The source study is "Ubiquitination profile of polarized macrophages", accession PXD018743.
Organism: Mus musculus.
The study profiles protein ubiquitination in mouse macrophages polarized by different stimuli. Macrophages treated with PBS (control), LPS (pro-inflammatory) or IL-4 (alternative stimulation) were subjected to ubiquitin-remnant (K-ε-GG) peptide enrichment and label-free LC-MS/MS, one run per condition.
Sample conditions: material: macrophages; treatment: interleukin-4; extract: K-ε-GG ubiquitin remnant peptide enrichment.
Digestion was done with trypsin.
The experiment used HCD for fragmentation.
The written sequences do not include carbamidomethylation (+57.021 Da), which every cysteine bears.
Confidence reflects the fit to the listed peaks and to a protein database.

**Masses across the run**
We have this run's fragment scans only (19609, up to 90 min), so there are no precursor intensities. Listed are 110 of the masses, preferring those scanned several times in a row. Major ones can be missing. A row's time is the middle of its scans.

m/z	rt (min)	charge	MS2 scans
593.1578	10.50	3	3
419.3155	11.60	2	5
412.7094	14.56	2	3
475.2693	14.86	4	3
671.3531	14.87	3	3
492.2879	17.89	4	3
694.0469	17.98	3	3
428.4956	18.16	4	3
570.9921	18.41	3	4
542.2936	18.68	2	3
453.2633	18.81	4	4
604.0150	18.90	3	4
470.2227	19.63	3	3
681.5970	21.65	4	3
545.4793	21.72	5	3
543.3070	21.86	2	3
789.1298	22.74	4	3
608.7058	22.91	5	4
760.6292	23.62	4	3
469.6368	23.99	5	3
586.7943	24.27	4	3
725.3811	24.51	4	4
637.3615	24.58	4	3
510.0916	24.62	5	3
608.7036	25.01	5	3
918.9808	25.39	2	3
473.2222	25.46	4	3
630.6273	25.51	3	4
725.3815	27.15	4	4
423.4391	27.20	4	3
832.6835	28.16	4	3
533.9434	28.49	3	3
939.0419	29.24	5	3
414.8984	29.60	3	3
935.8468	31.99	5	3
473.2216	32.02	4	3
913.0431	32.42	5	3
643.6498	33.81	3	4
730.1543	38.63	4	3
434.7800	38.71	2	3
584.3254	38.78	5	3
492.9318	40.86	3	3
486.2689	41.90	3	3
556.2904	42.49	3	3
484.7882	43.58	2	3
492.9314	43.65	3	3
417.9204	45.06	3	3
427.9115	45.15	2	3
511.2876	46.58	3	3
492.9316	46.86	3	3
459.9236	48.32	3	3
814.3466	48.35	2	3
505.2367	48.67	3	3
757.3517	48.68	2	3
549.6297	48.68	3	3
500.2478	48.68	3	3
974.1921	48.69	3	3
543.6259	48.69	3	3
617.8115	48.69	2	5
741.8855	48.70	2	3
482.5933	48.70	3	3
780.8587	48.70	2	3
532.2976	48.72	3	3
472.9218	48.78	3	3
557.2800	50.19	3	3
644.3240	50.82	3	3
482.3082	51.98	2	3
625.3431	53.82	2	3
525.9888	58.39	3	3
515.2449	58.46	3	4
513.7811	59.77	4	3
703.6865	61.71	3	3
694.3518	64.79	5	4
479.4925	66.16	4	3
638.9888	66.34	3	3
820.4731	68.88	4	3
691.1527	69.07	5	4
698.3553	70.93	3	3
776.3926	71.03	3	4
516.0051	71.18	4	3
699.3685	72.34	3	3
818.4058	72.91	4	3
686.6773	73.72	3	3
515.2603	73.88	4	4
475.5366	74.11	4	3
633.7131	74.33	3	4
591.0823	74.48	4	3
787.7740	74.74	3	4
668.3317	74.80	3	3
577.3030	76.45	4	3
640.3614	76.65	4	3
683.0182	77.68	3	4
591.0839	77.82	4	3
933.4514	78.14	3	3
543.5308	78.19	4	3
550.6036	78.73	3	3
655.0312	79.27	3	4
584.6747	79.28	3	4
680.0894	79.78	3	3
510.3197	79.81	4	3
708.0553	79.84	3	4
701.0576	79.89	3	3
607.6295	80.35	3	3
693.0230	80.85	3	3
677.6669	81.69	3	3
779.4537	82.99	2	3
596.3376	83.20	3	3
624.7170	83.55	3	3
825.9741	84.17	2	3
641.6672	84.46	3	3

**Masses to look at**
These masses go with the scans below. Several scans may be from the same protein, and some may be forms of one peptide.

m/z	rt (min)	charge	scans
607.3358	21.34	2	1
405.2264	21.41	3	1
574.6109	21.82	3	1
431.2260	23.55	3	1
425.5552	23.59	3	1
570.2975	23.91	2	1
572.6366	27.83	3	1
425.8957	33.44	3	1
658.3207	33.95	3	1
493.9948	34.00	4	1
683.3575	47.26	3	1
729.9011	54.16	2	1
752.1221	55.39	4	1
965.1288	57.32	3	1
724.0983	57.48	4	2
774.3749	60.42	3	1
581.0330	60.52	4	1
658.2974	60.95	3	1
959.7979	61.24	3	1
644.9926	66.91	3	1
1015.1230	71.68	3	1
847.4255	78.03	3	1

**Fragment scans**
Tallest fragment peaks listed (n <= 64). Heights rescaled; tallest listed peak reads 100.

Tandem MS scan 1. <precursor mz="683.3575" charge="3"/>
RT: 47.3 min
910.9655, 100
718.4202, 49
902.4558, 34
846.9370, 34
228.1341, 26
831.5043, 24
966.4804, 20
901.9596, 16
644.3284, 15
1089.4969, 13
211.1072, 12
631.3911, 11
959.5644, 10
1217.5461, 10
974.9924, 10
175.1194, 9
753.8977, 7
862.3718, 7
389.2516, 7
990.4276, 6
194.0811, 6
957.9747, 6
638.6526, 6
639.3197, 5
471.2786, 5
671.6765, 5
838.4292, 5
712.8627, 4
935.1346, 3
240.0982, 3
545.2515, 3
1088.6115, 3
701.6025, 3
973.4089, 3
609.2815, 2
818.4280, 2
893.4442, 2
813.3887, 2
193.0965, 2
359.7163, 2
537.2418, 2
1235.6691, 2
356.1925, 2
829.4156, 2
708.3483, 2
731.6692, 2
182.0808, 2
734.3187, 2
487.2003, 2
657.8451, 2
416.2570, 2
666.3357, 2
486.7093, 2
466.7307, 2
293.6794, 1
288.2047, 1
Match: VQQGERDFEQISK(+114.04)TIR, probability 99%
From: Sorting nexin-2 (Snx2, Q9CWK8)
Peak identities: 910.9655 is y14++, 718.4202 is y5, 902.4558 is y14-NH3++, 846.9370 is y13++, 228.1341 is b2, 831.5043 is y6, 966.4804 is y15-NH3++, 901.9596 is y14-H2O++, 1089.4969 is b9, 211.1072 is b2-NH3, 631.3911 is y4, 959.5644 is y7, 1217.5461 is b10, 974.9924 is y15++, 175.1194 is y1, 753.8977 is y11++, 389.2516 is y3, 471.2786 is y7-H2O++, 838.4292 is y13-NH3++, 545.2515 is b9++, 1088.6115 is y8, 609.2815 is b10++, 818.4280 is y12++, 813.3887 is b7, 359.7163 is y5++, 1235.6691 is y9, 356.1925 is b3, 416.2570 is y6++, 288.2047 is y2

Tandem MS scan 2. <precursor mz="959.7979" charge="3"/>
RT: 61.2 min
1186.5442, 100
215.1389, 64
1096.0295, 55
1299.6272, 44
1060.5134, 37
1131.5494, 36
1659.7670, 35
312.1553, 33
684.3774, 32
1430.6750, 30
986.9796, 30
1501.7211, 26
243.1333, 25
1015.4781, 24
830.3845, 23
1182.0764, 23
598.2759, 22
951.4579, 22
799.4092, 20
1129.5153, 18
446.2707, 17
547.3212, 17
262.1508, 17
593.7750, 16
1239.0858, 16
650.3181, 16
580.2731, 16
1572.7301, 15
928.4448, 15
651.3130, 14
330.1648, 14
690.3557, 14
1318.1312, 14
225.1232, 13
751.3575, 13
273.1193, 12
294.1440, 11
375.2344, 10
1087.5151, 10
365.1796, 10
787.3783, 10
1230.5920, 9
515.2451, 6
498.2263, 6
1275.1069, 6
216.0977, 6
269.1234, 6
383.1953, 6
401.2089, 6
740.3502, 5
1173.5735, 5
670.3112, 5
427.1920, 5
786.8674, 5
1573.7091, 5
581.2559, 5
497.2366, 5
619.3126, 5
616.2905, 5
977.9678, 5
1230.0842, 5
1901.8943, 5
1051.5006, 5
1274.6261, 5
Match: ELSANTAAFAK(+114.04)SAAMLGNSEDHTALSR, probability 99%
From: Sorting nexin-2 (Snx2, Q9CWK8)
Peak identities: 1186.5442 is y11, 215.1389 is a2, 1096.0295 is y20++, 1299.6272 is y12, 1060.5134 is y19++, 1131.5494 is y21++, 1659.7670 is y16, 312.1553 is b3-H2O, 684.3774 is y6, 1430.6750 is y13, 986.9796 is y18++, 1501.7211 is y14, 243.1333 is b2, 1015.4781 is y9, 830.3845 is y16++, 1182.0764 is y22++, 598.2759 is b6-H2O, 951.4579 is y17++, 799.4092 is y7, 1129.5153 is y10, 446.2707 is y4, 547.3212 is y5, 262.1508 is y2, 593.7750 is y11++, 1239.0858 is y23++, 650.3181 is y12++, 1572.7301 is y15, 928.4448 is y8, 330.1648 is b3, 1318.1312 is y25++, 225.1232 is b2-H2O, 751.3575 is y14++, 273.1193 is internal SAN, 375.2344 is y3, 1087.5151 is y20-NH3++, 1230.5920 is y23-NH3++, 515.2451 is b5, 498.2263 is b5-NH3, 216.0977 is internal NT, 383.1953 is b4-H2O, 401.2089 is b4, 740.3502 is b8-H2O, 1173.5735 is y22-NH3++, 670.3112 is b7-NH3, 786.8674 is y15++, 497.2366 is b5-H2O, 616.2905 is b6, 977.9678 is y18-H2O++, 1230.0842 is y23-H2O++, 1901.8943 is y17, 1051.5006 is y19-H2O++, 1274.6261 is y24++

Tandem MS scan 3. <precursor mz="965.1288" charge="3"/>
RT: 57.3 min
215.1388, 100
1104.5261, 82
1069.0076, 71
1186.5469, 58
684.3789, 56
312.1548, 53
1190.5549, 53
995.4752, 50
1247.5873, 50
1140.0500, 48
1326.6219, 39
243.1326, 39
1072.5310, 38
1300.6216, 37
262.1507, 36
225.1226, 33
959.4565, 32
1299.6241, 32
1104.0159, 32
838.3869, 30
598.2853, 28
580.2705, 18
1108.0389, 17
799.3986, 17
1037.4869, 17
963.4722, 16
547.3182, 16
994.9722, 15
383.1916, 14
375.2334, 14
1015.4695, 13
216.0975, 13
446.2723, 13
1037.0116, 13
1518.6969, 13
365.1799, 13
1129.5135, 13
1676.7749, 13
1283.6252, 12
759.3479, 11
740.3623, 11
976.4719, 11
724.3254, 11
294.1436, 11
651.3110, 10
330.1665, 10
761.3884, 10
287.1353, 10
Against scan 2, the neutral mass is about 15.99 Da heavier. Shared peaks include that scan's y4, y5, y6, y7, y9, y10, y11 and y12. Shifted by that mass, divided by the ion's charge: that scan's y14++ to 759.3479, y16++ to 838.3869, y17++ to 959.4565, y18++ to 994.9722, y20++ to 1104.0159.
Match: ELSANTAAFAK(+114.04)SAAM(+15.99)LGNSEDHTALSR, probability 99%
From: Sorting nexin-2 (Snx2, Q9CWK8)
Peak identities: 215.1388 is a2, 1104.5261 is y20++ isotope, 1186.5469 is y11, 684.3789 is y6, 312.1548 is b3-H2O, 243.1326 is b2, 1300.6216 is y12 isotope, 262.1507 is y2, 225.1226 is b2-H2O, 959.4565 is y17++, 1299.6241 is y12, 1104.0159 is y20++, 838.3869 is y16++, 598.2853 is b6-H2O, 799.3986 is y7, 547.3182 is y5, 994.9722 is y18++, 383.1916 is b4-H2O, 375.2334 is y3, 1015.4695 is y9, 216.0975 is internal NT, 446.2723 is y4, 1129.5135 is y10, 759.3479 is y14++, 740.3623 is b8-H2O, 976.4719 is b10, 330.1665 is b3, 287.1353 is internal ANT

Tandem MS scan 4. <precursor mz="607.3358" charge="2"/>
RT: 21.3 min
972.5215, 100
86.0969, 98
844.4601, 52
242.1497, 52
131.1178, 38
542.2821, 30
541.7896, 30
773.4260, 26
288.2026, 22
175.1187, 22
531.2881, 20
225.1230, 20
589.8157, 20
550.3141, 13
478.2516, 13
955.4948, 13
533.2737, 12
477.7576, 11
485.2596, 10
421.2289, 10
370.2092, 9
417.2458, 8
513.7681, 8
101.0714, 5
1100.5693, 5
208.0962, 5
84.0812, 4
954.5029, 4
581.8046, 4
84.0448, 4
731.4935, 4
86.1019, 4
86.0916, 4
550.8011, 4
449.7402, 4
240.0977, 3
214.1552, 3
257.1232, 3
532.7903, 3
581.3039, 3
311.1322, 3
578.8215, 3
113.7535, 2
Match: IQQAK(+114.04)NEIR, probability 99%
From: Sorting nexin-2 (Snx2, Q9CWK8)
Peak identities: 972.5215 is y7, 86.0969 is Imm-L/I, 844.4601 is y6, 242.1497 is b2, 542.2821 is y8-NH3++, 541.7896 is y8-H2O++, 773.4260 is y5, 288.2026 is y2, 175.1187 is y1, 531.2881 is y4, 225.1230 is b2-NH3, 478.2516 is y7-NH3++, 955.4948 is y7-NH3, 477.7576 is y7-H2O++, 370.2092 is b3, 417.2458 is y3, 101.0714 is Imm-Q, 954.5029 is y7-H2O, 84.0448 is Imm-E-H2O, 214.1552 is a2, 257.1232 is internal QQ

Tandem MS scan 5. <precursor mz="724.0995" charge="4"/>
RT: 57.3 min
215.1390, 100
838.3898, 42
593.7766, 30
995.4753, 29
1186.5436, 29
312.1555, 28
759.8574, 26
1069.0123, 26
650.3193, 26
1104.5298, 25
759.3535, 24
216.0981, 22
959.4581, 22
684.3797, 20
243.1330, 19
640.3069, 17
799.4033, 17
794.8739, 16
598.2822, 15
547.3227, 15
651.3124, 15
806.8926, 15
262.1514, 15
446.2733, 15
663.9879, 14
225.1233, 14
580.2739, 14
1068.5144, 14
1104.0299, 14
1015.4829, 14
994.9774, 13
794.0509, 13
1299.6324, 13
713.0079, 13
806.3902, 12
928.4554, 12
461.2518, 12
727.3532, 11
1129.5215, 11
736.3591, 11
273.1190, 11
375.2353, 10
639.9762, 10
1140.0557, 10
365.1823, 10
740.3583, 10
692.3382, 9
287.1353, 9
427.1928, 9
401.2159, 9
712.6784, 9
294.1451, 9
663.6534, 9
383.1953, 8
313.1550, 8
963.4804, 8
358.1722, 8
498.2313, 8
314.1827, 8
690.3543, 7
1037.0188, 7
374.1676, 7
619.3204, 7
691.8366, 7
The same neutral mass as scan 3, at another charge and at about the same time. Shared peaks include scan 3's y10, y11, y12, y14++, y16++, y17++, y18++ and y20++.
Match: ELSANTAAFAK(+114.04)SAAM(+15.99)LGNSEDHTALSR, probability 99%
From: Sorting nexin-2 (Snx2, Q9CWK8)
Peak identities: 215.1390 is a2, 838.3898 is y16++, 593.7766 is y11++, 995.4753 is y18++ isotope, 1186.5436 is y11, 312.1555 is b3-H2O, 759.8574 is y14++ isotope, 1069.0123 is y19++ isotope, 650.3193 is y12++, 1104.5298 is y20++ isotope, 759.3535 is y14++, 216.0981 is internal NT, 959.4581 is y17++, 684.3797 is y6, 243.1330 is b2, 640.3069 is y17+++ isotope, 799.4033 is y7, 794.8739 is y15++, 598.2822 is b6-H2O, 547.3227 is y5, 806.8926 is y16-CH4SO++ isotope, 262.1514 is y2, 446.2733 is y4, 663.9879 is y18+++ isotope, 225.1233 is b2-H2O, 1068.5144 is y19++, 1104.0299 is y20++, 1015.4829 is y9, 994.9774 is y18++, 1299.6324 is y12, 713.0079 is y19+++ isotope, 806.3902 is y16-CH4SO++, 928.4554 is y8, 461.2518 is internal FAK(+114.04), 727.3532 is y14-CH4SO++, 1129.5215 is y10, 736.3591 is y20+++, 273.1190 is internal SAN, 375.2353 is y3, 639.9762 is y17+++, 740.3583 is b8-H2O, 287.1353 is internal ANT, 401.2159 is internal AK(+114.04)S, 712.6784 is y19+++, 663.6534 is y18+++, 383.1953 is b4-H2O, 358.1722 is internal ANTA, 314.1827 is internal AK(+114.04), 374.1676 is internal SANT, 691.8366 is y26++++

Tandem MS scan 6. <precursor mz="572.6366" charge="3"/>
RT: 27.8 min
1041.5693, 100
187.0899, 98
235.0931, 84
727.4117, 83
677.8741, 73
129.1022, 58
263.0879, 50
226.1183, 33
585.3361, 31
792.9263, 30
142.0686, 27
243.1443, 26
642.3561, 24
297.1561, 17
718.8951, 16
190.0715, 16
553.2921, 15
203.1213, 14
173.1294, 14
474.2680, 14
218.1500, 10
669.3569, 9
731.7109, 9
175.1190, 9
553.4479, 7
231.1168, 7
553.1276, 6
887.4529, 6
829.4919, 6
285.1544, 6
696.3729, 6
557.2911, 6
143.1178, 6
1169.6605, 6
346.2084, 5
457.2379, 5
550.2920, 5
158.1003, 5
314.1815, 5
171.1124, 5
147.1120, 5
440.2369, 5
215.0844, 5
Match: MMVANKPDK(+114.04)IQQAK, probability 99%
From: Sorting nexin-2 (Snx2, Q9CWK8)
Peak identities: 1041.5693 is y8, 235.0931 is a2, 727.4117 is y12++, 677.8741 is y11++, 129.1022 is y1-H2O, 263.0879 is b2, 585.3361 is y9++, 792.9263 is y13++, 243.1443 is internal NK, 642.3561 is y10++, 718.8951 is y12-NH3++, 203.1213 is internal MV-CO, 474.2680 is y4, 218.1500 is y2, 669.3569 is y11-NH3++, 231.1168 is internal MV, 829.4919 is y6, 285.1544 is internal VAN, 143.1178 is internal VA-CO, 1169.6605 is y9, 346.2084 is y3, 457.2379 is y4-NH3, 314.1815 is internal ANK, 171.1124 is internal VA, 147.1120 is y1

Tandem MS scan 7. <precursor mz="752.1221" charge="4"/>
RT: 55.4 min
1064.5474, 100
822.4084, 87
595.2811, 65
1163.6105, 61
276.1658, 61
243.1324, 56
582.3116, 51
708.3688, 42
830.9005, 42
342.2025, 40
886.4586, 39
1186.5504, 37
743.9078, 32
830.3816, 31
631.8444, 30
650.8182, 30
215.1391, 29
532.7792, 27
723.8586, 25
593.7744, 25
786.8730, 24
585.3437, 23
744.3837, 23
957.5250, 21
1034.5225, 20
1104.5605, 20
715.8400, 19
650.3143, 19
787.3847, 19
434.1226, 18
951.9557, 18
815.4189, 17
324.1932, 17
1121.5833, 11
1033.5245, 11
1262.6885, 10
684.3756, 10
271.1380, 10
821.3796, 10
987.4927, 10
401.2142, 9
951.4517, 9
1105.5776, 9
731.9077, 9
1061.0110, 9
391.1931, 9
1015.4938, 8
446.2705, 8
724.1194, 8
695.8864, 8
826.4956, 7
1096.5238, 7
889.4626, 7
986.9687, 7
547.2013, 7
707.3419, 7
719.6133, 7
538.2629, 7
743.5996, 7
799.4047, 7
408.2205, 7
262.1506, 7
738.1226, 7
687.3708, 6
Relative to scan 2, this peptide measures about 128.09 Da heavier. Shared peaks include scan 2's y9, y11, y11++, y12++, y15++, y16++, y17++ and y18++. Shifted by that mass: scan 2's b6 to 744.3837 (b7 here).
Match: KELSANTAAFAK(+114.04)SAAMLGNSEDHTALSR, probability 99%
From: Sorting nexin-2 (Snx2, Q9CWK8)
Peak identities: 708.3688 is b13-H2O++, 886.4586 is b9, 1186.5504 is y11, 830.3816 is y16++, 650.8182 is y12++ isotope, 593.7744 is y11++, 786.8730 is y15++, 744.3837 is b7, 1104.5605 is b11, 715.8400 is y13++, 650.3143 is y12++, 951.9557 is y17++ isotope, 815.4189 is b8, 1033.5245 is b10, 684.3756 is y6, 821.3796 is y16-H2O++, 987.4927 is b19-NH3++, 401.2142 is internal AK(+114.04)S, 951.4517 is y17++, 391.1931 is internal TAAF, 1015.4938 is y9, 446.2705 is y4, 986.9687 is y18++, 707.3419 is y19+++, 799.4047 is y7, 408.2205 is b8++, 262.1506 is y2

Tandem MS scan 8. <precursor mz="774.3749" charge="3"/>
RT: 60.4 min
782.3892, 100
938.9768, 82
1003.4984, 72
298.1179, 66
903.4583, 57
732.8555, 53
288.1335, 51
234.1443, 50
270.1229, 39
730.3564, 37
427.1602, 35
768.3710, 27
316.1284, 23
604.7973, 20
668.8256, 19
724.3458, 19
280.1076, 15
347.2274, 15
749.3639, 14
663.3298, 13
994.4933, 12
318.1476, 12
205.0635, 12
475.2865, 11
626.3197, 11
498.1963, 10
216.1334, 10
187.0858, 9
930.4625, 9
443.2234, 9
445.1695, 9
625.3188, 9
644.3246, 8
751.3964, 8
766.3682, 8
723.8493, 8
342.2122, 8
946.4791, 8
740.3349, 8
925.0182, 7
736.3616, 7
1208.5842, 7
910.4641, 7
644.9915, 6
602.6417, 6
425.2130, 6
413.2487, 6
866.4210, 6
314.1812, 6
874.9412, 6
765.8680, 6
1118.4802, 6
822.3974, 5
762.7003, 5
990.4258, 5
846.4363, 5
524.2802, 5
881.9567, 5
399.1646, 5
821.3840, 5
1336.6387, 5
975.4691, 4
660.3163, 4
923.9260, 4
Match: EWEAK(+114.04)VQQGERDFEQISK, probability 99%
From: Sorting nexin-2 (Snx2, Q9CWK8)
Peak identities: 782.3892 is y13++, 938.9768 is y15++, 1003.4984 is y16++, 298.1179 is b2-H2O, 903.4583 is y14++, 732.8555 is y12++, 288.1335 is a2, 234.1443 is y2, 427.1602 is b3-H2O, 768.3710 is precursor-H2O+++, 316.1284 is b2, 604.7973 is y10++, 668.8256 is y11++, 724.3458 is y12-NH3++, 347.2274 is y3, 994.4933 is y16-H2O++, 475.2865 is y4, 626.3197 is y15+++, 498.1963 is b4-H2O, 216.1334 is y2-H2O, 930.4625 is y15-NH3++, 443.2234 is internal EAK(+114.04), 445.1695 is b3, 751.3964 is y6, 723.8493 is y12-H2O++, 342.2122 is internal K(+114.04)V, 740.3349 is b5-H2O, 1208.5842 is y10, 425.2130 is internal EAK(+114.04)-H2O, 413.2487 is internal AK(+114.04)V, 866.4210 is y7, 314.1812 is internal AK(+114.04), 1336.6387 is y11, 660.3163 is y11-NH3++, 923.9260 is b14++

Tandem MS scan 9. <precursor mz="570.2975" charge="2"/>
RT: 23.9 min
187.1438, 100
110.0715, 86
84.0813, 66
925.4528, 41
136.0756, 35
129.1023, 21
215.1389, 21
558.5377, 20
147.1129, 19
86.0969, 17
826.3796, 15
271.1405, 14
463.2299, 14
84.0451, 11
Match: TIVK(+114.04)NCYK, probability 80%
From: Nuclear respiratory factor 1 (Nrf1, Q9WU00), if the peptide is right
Peak identities: 187.1438 is a2, 84.0813 is Imm-K-NH3, 925.4528 is y6, 136.0756 is Imm-Y, 129.1023 is y1-H2O, 215.1389 is b2, 147.1129 is y1, 86.0969 is Imm-L/I, 826.3796 is y5, 463.2299 is y6++

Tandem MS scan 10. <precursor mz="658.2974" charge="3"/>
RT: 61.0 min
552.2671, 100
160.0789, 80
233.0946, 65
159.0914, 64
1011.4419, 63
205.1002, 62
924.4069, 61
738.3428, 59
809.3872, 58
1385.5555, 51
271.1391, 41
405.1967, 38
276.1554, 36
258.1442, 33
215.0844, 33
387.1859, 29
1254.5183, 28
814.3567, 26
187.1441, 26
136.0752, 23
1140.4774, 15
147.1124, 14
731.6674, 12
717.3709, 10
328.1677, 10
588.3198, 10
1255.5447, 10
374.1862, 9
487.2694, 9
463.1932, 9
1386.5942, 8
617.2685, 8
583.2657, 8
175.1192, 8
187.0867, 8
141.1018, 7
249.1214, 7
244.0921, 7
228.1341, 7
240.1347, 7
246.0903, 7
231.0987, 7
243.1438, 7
Match: MTIK(+114.04)MNESDAWFEEK, probability 99%
From: Sorting nexin-2 (Snx2, Q9CWK8)
Peak identities: 552.2671 is y4, 233.0946 is b2, 159.0914 is Imm-W, 1011.4419 is y8, 205.1002 is a2, 924.4069 is y7, 738.3428 is y5, 809.3872 is y6, 1385.5555 is y11, 405.1967 is y3, 276.1554 is y2, 258.1442 is y2-H2O, 215.0844 is b2-H2O, 387.1859 is y3-H2O, 1254.5183 is y10, 814.3567 is y12++, 1140.4774 is y9, 147.1124 is y1, 328.1677 is b3-H2O, 588.3198 is b4, 374.1862 is internal K(+114.04)M, 487.2694 is internal IK(+114.04)M, 463.1932 is internal WFE, 617.2685 is internal K(+114.04)MNE, 244.0921 is internal NE, 246.0903 is internal MN

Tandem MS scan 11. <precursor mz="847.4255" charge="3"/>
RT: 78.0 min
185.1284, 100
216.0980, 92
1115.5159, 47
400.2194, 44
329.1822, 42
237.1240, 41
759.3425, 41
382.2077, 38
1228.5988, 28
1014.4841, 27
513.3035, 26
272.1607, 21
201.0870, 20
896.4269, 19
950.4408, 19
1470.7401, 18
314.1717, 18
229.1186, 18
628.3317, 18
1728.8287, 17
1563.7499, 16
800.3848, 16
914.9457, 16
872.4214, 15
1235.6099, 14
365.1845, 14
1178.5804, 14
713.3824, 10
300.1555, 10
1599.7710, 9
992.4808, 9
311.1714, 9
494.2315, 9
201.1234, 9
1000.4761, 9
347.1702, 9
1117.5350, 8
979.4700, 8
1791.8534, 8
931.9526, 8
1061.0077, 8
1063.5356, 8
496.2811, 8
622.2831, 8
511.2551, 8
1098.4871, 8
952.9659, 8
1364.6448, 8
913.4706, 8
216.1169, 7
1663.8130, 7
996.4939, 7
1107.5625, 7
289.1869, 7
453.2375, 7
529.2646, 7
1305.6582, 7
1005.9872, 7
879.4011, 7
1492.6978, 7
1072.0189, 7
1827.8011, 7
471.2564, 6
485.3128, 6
Match: ALSQLAEVEEK(+114.04)IDQLHQEQAF, probability 99%
From: Sorting nexin-2 (Snx2, Q9CWK8)
Peak identities: 185.1284 is b2, 216.0980 is internal SQ, 1115.5159 is y9, 400.2194 is b4, 329.1822 is internal LSQ, 237.1240 is y2, 759.3425 is y6, 382.2077 is b4-H2O, 1228.5988 is y10, 1014.4841 is y16++, 513.3035 is b5, 272.1607 is b3, 201.0870 is internal AE, 1470.7401 is y11, 314.1717 is internal LAE, 229.1186 is internal EV, 1728.8287 is y13, 800.3848 is y12++, 872.4214 is y7, 365.1845 is y3, 1178.5804 is y19++, 713.3824 is b7, 300.1555 is internal AEV, 1599.7710 is y12, 311.1714 is internal LSQ-H2O, 494.2315 is y4, 201.1234 is internal LS, 1000.4761 is y8, 347.1702 is y3-H2O, 496.2811 is b5-NH3, 622.2831 is y5, 1098.4871 is y9-NH3, 1005.9872 is y16-NH3++, 471.2564 is internal K(+114.04)ID

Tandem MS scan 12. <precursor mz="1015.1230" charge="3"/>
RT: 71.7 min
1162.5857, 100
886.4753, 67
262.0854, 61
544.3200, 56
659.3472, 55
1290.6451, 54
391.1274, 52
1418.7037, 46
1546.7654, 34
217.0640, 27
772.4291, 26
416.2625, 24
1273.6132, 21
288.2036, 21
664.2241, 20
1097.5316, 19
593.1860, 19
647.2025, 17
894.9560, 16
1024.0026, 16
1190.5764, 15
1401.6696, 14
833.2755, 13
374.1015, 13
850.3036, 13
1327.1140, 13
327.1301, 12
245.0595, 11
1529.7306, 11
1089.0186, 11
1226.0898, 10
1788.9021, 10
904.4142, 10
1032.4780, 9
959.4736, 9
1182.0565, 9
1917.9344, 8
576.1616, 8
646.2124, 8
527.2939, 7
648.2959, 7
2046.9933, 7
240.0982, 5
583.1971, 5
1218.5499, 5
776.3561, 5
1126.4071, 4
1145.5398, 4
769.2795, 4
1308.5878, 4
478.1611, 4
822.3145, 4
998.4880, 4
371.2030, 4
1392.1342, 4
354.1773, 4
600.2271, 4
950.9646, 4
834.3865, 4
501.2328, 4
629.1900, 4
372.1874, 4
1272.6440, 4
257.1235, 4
Match: M(+15.99)NESDAWFEEK(+114.04)QQQFENLDQQLR, probability 99%
From: Sorting nexin-2 (Snx2, Q9CWK8)
Peak identities: 1162.5857 is y9, 886.4753 is y7, 262.0854 is b2, 544.3200 is y4, 659.3472 is y5, 1290.6451 is y10, 391.1274 is b3, 1418.7037 is y11, 1546.7654 is y12, 772.4291 is y6, 416.2625 is y3, 1273.6132 is y10-NH3, 288.2036 is y2, 664.2241 is b6, 1097.5316 is y16++, 593.1860 is b5, 647.2025 is b6-NH3, 894.9560 is y13++, 1024.0026 is y15++, 1190.5764 is y17++, 1401.6696 is y11-NH3, 833.2755 is b7-NH3, 374.1015 is b3-NH3, 850.3036 is b7, 1327.1140 is y20++, 327.1301 is b3-CH4SO, 245.0595 is b2-NH3, 1529.7306 is y12-NH3, 1089.0186 is y16-NH3++, 1226.0898 is y18++, 1788.9021 is y13, 959.4736 is y14++, 1182.0565 is y17-NH3++, 1917.9344 is y14, 576.1616 is b5-NH3, 646.2124 is b6-H2O, 527.2939 is y4-NH3, 648.2959 is internal FEEK(+114.04), 2046.9933 is y15, 1126.4071 is b9, 478.1611 is b4, 822.3145 is a7, 998.4880 is y8-NH3, 371.2030 is internal K(+114.04)Q, 354.1773 is internal EK(+114.04)-H2O, 600.2271 is b6-CH4SO, 950.9646 is y14-NH3++, 501.2328 is internal EEK(+114.04), 372.1874 is internal EK(+114.04), 1272.6440 is y10-H2O, 257.1235 is internal QQ

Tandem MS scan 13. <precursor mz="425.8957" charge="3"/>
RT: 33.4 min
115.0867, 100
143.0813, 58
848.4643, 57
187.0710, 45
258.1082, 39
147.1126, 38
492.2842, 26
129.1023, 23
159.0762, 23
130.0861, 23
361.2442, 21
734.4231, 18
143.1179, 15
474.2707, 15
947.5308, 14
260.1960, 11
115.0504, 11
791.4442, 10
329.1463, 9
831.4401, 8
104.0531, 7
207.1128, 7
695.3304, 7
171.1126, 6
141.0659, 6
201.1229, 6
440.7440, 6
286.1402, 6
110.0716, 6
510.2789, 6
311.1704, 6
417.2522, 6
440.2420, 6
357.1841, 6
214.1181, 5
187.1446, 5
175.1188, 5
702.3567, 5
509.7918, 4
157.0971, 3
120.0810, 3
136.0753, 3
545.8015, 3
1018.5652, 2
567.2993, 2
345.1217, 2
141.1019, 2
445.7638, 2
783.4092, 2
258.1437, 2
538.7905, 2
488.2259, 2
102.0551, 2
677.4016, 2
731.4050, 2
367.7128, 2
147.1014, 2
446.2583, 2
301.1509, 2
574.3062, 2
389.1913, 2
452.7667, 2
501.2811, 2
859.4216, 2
Match: AADAVNK(+114.04)MTIK, probability 99%
From: Sorting nexin-2 (Snx2, Q9CWK8)
Peak identities: 115.0867 is a2, 143.0813 is b2, 848.4643 is y6, 187.0710 is internal AD, 258.1082 is b3, 147.1126 is y1, 492.2842 is y4, 129.1023 is y1-H2O, 159.0762 is internal AD-CO, 130.0861 is y1-NH3, 361.2442 is y3, 734.4231 is y5, 143.1179 is internal AV-CO, 474.2707 is y7++, 947.5308 is y7, 260.1960 is y2, 329.1463 is b4, 831.4401 is y6-NH3, 104.0531 is Imm-M, 171.1126 is internal AV, 286.1402 is internal DAV, 214.1181 is internal VN, 509.7918 is y8++, 1018.5652 is y8, 567.2993 is y9++, 488.2259 is internal NK(+114.04)M, 367.7128 is y5++, 301.1509 is a4, 501.2811 is y8-NH3++

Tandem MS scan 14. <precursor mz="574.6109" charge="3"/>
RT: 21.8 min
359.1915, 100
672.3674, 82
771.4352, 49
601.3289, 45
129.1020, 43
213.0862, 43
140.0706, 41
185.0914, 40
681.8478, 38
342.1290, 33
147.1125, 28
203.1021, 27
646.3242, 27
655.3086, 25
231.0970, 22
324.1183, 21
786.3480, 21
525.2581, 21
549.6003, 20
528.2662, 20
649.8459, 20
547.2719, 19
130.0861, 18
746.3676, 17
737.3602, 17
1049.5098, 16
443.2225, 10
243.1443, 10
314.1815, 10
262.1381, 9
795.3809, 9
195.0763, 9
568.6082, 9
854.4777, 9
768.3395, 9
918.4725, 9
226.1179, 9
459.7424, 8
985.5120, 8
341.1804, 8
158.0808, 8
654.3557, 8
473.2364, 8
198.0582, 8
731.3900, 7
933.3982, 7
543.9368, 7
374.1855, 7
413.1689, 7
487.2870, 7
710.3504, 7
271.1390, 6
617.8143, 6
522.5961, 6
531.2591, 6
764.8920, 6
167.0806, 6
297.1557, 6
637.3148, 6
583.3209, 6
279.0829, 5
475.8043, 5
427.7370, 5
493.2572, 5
Match: ETEAK(+114.04)MM(+15.99)VANKPDK, probability 98%
From: Sorting nexin-2 (Snx2, Q9CWK8)
Peak identities: 359.1915 is y3, 672.3674 is y6, 771.4352 is y7, 601.3289 is y5, 129.1020 is y1-H2O, 213.0862 is b2-H2O, 681.8478 is y11++, 342.1290 is b3-H2O, 147.1125 is y1, 203.1021 is a2, 646.3242 is y10++, 655.3086 is b5-H2O, 231.0970 is b2, 786.3480 is b6-H2O, 525.2581 is y9++, 649.8459 is y11-CH4SO++, 130.0861 is y1-NH3, 746.3676 is y12++, 737.3602 is y12-H2O++, 1049.5098 is y9, 443.2225 is internal EAK(+114.04), 243.1443 is internal NK, 314.1815 is internal AK(+114.04), 262.1381 is y2, 568.6082 is precursor-H2O+++, 918.4725 is y8, 459.7424 is y8++, 985.5120 is y9-CH4SO, 341.1804 is y3-H2O, 654.3557 is y6-H2O, 374.1855 is internal K(+114.04)M, 413.1689 is b4-H2O, 487.2870 is y4, 583.3209 is y5-H2O, 279.0829 is internal MM(+15.99), 427.7370 is y8-CH4SO++, 493.2572 is y9-CH4SO++

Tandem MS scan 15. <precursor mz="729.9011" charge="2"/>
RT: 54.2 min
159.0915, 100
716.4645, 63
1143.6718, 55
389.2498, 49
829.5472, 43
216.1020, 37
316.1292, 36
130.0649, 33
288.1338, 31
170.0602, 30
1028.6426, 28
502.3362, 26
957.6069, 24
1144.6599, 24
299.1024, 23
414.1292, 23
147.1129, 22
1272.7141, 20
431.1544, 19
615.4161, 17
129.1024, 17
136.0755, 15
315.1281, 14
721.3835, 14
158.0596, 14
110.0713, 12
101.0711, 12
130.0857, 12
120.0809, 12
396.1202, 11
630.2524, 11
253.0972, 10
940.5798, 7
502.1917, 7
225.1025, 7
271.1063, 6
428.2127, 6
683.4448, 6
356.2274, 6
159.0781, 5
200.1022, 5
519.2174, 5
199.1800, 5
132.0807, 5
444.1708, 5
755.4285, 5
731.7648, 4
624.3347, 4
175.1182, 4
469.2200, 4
Match: WEDAQITLLK(+114.04)K, probability 99%
From: Sorting nexin-2 (Snx2, Q9CWK8)
Peak identities: 159.0915 is Imm-W, 716.4645 is y5, 1143.6718 is y9, 389.2498 is y2, 829.5472 is y6, 316.1292 is b2, 288.1338 is a2, 1028.6426 is y8, 502.3362 is y3, 957.6069 is y7, 147.1129 is y1, 1272.7141 is y10, 431.1544 is b3, 615.4161 is y4, 129.1024 is y1-H2O, 315.1281 is internal DAQ, 721.3835 is precursor-NH3++, 101.0711 is Imm-Q, 130.0857 is y1-NH3, 630.2524 is b5, 940.5798 is y7-NH3, 502.1917 is b4, 428.2127 is internal DAQI, 356.2274 is internal LK(+114.04), 200.1022 is internal AQ, 444.1708 is internal EDAQ

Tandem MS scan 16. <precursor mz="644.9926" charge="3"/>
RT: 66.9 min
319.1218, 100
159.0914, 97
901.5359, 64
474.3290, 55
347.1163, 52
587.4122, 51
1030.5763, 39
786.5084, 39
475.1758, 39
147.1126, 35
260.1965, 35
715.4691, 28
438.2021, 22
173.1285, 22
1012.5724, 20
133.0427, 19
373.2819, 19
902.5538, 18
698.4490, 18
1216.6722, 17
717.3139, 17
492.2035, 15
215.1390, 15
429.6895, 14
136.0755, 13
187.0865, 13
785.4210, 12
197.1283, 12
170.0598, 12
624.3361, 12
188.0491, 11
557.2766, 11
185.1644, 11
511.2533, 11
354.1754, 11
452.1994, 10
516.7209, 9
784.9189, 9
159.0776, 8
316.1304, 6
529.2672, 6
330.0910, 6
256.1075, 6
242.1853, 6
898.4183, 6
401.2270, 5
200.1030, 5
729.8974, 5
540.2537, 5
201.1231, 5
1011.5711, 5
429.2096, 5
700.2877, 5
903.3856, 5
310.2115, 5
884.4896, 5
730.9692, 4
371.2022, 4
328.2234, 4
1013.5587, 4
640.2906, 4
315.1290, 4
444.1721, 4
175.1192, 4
Match: CWQK(+114.04)WEDAQITLLK, probability 99%
From: Sorting nexin-2 (Snx2, Q9CWK8)
Peak identities: 319.1218 is a2, 159.0914 is Imm-W, 901.5359 is y8, 474.3290 is y4, 347.1163 is b2, 587.4122 is y5, 1030.5763 is y9, 786.5084 is y7, 475.1758 is b3, 147.1126 is y1, 260.1965 is y2, 715.4691 is y6, 1012.5724 is y9-H2O, 133.0427 is a1, 373.2819 is y3, 698.4490 is y6-NH3, 717.3139 is b4, 215.1390 is internal IT, 785.4210 is y12-NH3++, 197.1283 is internal IT-H2O, 452.1994 is b5++, 516.7209 is b6++, 784.9189 is y12-H2O++, 316.1304 is internal WE, 242.1853 is y2-H2O, 200.1030 is internal AQ, 729.8974 is y11++, 700.2877 is b4-NH3, 903.3856 is b5, 310.2115 is internal ITL-H2O, 371.2022 is internal QK(+114.04), 328.2234 is internal ITL, 1013.5587 is y9-NH3, 315.1290 is internal DAQ, 444.1721 is internal EDAQ

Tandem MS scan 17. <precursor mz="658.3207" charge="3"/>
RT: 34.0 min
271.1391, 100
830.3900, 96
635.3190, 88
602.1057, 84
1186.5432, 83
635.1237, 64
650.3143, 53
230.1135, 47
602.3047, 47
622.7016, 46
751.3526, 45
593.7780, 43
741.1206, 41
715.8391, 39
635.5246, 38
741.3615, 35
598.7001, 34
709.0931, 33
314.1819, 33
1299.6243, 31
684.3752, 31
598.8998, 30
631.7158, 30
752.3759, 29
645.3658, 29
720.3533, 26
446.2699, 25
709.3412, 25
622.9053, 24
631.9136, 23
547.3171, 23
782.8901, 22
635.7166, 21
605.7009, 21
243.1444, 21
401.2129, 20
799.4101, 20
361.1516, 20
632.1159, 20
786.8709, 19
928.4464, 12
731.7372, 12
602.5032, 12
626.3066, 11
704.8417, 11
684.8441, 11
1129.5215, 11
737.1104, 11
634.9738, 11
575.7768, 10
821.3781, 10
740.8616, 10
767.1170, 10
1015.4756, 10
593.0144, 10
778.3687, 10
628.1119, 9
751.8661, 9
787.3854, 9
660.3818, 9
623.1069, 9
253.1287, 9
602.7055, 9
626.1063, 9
Compared with scan 2, this peptide measures about 904.43 Da lighter. Shared peaks include that scan's y10, y11, y11++, y12, y12++, y14++, y15++ and y16++.
Match: AK(+114.04)SAAMLGNSEDHTALSR, probability 99%
From: Sorting nexin-2 (Snx2, Q9CWK8)
Peak identities: 830.3900 is y16++, 1186.5432 is y11, 650.3143 is y12++, 230.1135 is internal SAA, 751.3526 is y14++, 593.7780 is y11++, 715.8391 is y13++, 314.1819 is b2, 1299.6243 is y12, 684.3752 is y6, 446.2699 is y4, 547.3171 is y5, 401.2129 is b3, 799.4101 is y7, 361.1516 is internal SAAM, 786.8709 is y15++, 928.4464 is y8, 1129.5215 is y10, 821.3781 is y16-H2O++, 1015.4756 is y9, 778.3687 is y15-NH3++

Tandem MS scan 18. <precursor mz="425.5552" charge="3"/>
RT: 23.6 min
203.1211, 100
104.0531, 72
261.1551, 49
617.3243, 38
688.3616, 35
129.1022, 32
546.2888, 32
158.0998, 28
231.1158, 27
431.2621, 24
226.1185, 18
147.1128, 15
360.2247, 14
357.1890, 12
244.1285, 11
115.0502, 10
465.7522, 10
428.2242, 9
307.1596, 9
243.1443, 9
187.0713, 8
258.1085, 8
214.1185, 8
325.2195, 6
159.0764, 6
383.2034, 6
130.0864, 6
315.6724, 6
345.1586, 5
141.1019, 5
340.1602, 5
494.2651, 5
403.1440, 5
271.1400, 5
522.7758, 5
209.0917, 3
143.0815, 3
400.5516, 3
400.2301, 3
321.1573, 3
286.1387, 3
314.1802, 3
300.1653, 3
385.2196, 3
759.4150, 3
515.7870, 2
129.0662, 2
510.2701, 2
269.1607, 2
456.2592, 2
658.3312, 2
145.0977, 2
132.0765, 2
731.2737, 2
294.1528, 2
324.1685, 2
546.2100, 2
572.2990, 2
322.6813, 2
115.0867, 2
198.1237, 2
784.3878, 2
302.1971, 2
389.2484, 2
Match: MVNK(+114.04)AADAVNK, probability 99%
From: Sorting nexin-2 (Snx2, Q9CWK8)
Peak identities: 203.1211 is a2, 104.0531 is Imm-M, 261.1551 is y2, 617.3243 is y6, 688.3616 is y7, 129.1022 is y1-H2O, 546.2888 is y5, 231.1158 is b2, 431.2621 is y4, 147.1128 is y1, 360.2247 is y3, 357.1890 is internal NK(+114.04), 244.1285 is y2-NH3, 465.7522 is y8++, 428.2242 is internal NK(+114.04)A, 243.1443 is y2-H2O, 187.0713 is internal AD, 258.1085 is internal AAD, 214.1185 is internal VN, 159.0764 is internal AD-CO, 130.0864 is y1-NH3, 345.1586 is b3, 522.7758 is y9++, 143.0815 is internal AA, 321.1573 is b5-NH3++, 286.1387 is internal DAV, 314.1802 is internal K(+114.04)A, 300.1653 is y6-H2O++, 385.2196 is internal K(+114.04)AA, 456.2592 is internal VNK(+114.04), 658.3312 is b5, 294.1528 is b4++, 115.0867 is internal AA-CO

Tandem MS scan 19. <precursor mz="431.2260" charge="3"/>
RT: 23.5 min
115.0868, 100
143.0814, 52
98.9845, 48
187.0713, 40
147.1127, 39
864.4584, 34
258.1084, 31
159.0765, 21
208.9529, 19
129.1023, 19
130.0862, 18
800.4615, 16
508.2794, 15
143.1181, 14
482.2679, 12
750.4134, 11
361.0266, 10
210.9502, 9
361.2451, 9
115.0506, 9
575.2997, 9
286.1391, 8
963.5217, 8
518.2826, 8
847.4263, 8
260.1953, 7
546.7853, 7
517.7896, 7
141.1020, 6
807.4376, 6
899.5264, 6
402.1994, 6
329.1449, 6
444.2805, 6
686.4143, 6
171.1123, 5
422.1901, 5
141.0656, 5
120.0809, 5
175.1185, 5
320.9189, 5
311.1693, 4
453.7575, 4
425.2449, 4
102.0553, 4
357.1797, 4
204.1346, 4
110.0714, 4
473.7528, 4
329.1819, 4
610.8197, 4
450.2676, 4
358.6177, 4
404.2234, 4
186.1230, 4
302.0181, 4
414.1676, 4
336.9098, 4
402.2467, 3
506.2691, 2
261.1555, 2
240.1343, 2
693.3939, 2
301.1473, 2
Compared with scan 13, this peptide measures about 15.99 Da heavier. The peaks in common include that scan's b2, b3, b4, y1, y2 and y3. Moved by the same mass, divided by the ion's charge: scan 13's y4 to 508.2794, y5 to 750.4134, y6 to 864.4584, y7 to 963.5217, y7++ to 482.2679.
Match: AADAVNK(+114.04)M(+15.99)TIK, probability 99%
From: Sorting nexin-2 (Snx2, Q9CWK8)
Peak identities: 115.0868 is a2, 143.0814 is b2, 187.0713 is internal AD, 147.1127 is y1, 864.4584 is y6, 258.1084 is b3, 159.0765 is internal AD-CO, 129.1023 is y1-H2O, 130.0862 is y1-NH3, 800.4615 is y6-CH4SO, 508.2794 is y4, 143.1181 is internal AV-CO, 482.2679 is y7++, 750.4134 is y5, 361.2451 is y3, 575.2997 is y9++, 286.1391 is internal DAV, 963.5217 is y7, 847.4263 is y6-NH3, 260.1953 is y2, 517.7896 is y8++, 899.5264 is y7-CH4SO, 329.1449 is b4, 444.2805 is y4-CH4SO, 686.4143 is y5-CH4SO, 171.1123 is internal AV, 357.1797 is internal ADAV, 473.7528 is y7-NH3++, 610.8197 is y10++, 450.2676 is y7-CH4SO++

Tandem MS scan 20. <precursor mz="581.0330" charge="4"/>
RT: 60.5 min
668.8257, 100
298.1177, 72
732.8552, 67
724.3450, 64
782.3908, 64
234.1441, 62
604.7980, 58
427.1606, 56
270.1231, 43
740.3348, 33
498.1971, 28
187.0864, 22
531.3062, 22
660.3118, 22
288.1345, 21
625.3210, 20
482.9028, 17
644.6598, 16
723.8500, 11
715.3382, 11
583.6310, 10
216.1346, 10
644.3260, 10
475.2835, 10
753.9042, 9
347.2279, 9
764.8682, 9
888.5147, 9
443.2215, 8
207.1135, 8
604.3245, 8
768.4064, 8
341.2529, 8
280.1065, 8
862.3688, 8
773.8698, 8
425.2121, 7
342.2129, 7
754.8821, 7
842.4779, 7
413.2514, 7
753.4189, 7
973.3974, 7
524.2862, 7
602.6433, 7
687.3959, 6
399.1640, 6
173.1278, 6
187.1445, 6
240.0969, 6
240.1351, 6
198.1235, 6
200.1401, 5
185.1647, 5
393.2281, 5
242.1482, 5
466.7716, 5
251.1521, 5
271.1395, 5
The same neutral mass as scan 8, at another charge and at about the same time. The peaks in common include scan 8's y2, y3, y4, y10++, y11++, y12++ and y13++.
Match: EWEAK(+114.04)VQQGERDFEQISK, probability 99%
From: Sorting nexin-2 (Snx2, Q9CWK8)
Peak identities: 668.8257 is y11++, 298.1177 is b2-H2O, 732.8552 is y12++, 724.3450 is y12-NH3++, 782.3908 is y13++, 234.1441 is y2, 604.7980 is y10++, 427.1606 is b3-H2O, 740.3348 is b5-H2O, 498.1971 is b4-H2O, 660.3118 is y11-NH3++, 288.1345 is a2, 723.8500 is y12-H2O++, 216.1346 is y2-H2O, 475.2835 is y4, 347.2279 is y3, 443.2215 is internal EAK(+114.04), 604.3245 is y5, 773.8698 is y13-NH3++, 425.2121 is internal EAK(+114.04)-H2O, 342.2129 is internal K(+114.04)V, 413.2514 is internal AK(+114.04)V, 602.6433 is y14+++, 242.1482 is internal QI

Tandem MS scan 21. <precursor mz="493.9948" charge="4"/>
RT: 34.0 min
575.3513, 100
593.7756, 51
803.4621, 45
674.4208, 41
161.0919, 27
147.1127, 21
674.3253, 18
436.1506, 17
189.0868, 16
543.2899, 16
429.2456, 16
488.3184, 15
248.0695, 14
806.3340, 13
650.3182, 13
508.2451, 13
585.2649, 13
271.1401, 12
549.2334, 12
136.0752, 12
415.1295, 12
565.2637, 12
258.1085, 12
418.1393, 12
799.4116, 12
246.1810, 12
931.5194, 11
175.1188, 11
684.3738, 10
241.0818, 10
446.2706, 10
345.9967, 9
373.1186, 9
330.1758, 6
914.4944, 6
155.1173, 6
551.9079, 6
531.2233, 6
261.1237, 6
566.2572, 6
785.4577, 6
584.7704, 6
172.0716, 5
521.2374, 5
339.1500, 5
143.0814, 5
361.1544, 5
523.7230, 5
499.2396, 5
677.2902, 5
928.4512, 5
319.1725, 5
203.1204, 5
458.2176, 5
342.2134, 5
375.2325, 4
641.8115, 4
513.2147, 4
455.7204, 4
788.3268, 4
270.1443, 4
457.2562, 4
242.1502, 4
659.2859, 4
The same neutral mass as scan 17, at another charge and at about the same time. The peaks in common include scan 17's y4, y6, y7, y8, y11++ and y12++.
Match: AK(+114.04)SAAMLGNSEDHTALSR, probability 99%
From: Sorting nexin-2 (Snx2, Q9CWK8)
Peak identities: 593.7756 is y11++, 674.3253 is b6, 543.2899 is b5, 429.2456 is y4-NH3, 650.3182 is y12++, 508.2451 is y9++, 585.2649 is y11-NH3++, 565.2637 is y10++, 799.4116 is y7, 175.1188 is y1, 684.3738 is y6, 446.2706 is y4, 584.7704 is y11-H2O++, 361.1544 is internal SAAM, 499.2396 is y9-H2O++, 928.4512 is y8, 375.2325 is y3, 641.8115 is y12-NH3++, 455.7204 is y8-H2O++

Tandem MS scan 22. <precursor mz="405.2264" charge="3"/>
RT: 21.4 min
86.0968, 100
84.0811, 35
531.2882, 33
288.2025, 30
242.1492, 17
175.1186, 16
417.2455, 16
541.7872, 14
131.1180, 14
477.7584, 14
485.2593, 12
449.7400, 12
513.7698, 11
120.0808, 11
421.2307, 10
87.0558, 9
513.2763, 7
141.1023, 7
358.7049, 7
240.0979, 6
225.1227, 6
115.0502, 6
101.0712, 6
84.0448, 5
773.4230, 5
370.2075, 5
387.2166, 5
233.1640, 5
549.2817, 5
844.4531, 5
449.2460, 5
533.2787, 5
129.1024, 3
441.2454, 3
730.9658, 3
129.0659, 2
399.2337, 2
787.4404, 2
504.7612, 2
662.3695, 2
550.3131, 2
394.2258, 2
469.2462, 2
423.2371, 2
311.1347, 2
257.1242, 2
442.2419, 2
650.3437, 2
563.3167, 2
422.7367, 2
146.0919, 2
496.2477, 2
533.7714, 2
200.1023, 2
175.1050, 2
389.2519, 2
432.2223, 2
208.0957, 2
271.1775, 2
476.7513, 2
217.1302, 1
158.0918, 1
Same neutral mass as scan 4, at another charge and at about the same time. Shared peaks include scan 4's b2, b3, y1, y2, y3, y4 and y5.
Match: IQQAK(+114.04)NEIR, probability 99%
From: Sorting nexin-2 (Snx2, Q9CWK8)
Peak identities: 86.0968 is Imm-L/I, 531.2882 is y4, 288.2025 is y2, 242.1492 is b2, 175.1186 is y1, 417.2455 is y3, 541.7872 is y8-H2O++, 477.7584 is y7-H2O++, 87.0558 is Imm-N, 513.2763 is y4-H2O, 225.1227 is b2-NH3, 101.0712 is Imm-Q, 84.0448 is Imm-E-H2O, 773.4230 is y5, 370.2075 is b3, 387.2166 is y5++, 441.2454 is b4, 399.2337 is y3-H2O, 423.2371 is b4-H2O, 257.1242 is internal QQ, 442.2419 is internal QAK(+114.04), 422.7367 is y6++, 200.1023 is internal QA, 271.1775 is y2-NH3, 158.0918 is y1-NH3

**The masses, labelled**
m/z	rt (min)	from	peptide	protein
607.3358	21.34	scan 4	IQQAK(+114.04)NEIR	Snx2
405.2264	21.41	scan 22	IQQAK(+114.04)NEIR	Snx2
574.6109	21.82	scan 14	ETEAK(+114.04)MM(+15.99)VANKPDK	Snx2
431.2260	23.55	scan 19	AADAVNK(+114.04)M(+15.99)TIK	Snx2
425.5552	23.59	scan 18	MVNK(+114.04)AADAVNK	Snx2
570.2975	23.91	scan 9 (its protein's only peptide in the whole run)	TIVK(+114.04)NCYK (uncertain)	Nrf1, if the peptide is right (rests on one peptide)
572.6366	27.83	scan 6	MMVANKPDK(+114.04)IQQAK	Snx2
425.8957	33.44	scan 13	AADAVNK(+114.04)MTIK	Snx2
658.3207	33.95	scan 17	AK(+114.04)SAAMLGNSEDHTALSR	Snx2
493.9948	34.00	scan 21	AK(+114.04)SAAMLGNSEDHTALSR	Snx2
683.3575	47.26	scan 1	VQQGERDFEQISK(+114.04)TIR	Snx2
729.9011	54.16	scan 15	WEDAQITLLK(+114.04)K	Snx2
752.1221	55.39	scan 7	KELSANTAAFAK(+114.04)SAAMLGNSEDHTALSR	Snx2
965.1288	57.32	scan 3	ELSANTAAFAK(+114.04)SAAM(+15.99)LGNSEDHTALSR	Snx2
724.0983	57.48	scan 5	ELSANTAAFAK(+114.04)SAAM(+15.99)LGNSEDHTALSR	Snx2
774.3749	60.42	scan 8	EWEAK(+114.04)VQQGERDFEQISK	Snx2
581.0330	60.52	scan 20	EWEAK(+114.04)VQQGERDFEQISK	Snx2
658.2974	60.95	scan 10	MTIK(+114.04)MNESDAWFEEK	Snx2
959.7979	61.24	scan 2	ELSANTAAFAK(+114.04)SAAMLGNSEDHTALSR	Snx2
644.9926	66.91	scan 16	CWQK(+114.04)WEDAQITLLK	Snx2
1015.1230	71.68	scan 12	M(+15.99)NESDAWFEEK(+114.04)QQQFENLDQQLR	Snx2
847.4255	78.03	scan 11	ALSQLAEVEEK(+114.04)IDQLHQEQAF	Snx2

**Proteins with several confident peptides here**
- Scans 1, 2, 3, 4, 5, 6, 7, 8, 10, 11, 12, 13, 14, 15, 16, 17, 18, 19, 20, 21 and 22: 15 peptides of Sorting nexin-2 (Snx2, Q9CWK8). These scans cover residues 284-321, 335-383, 413-427 and 429-472 of its 519 residues.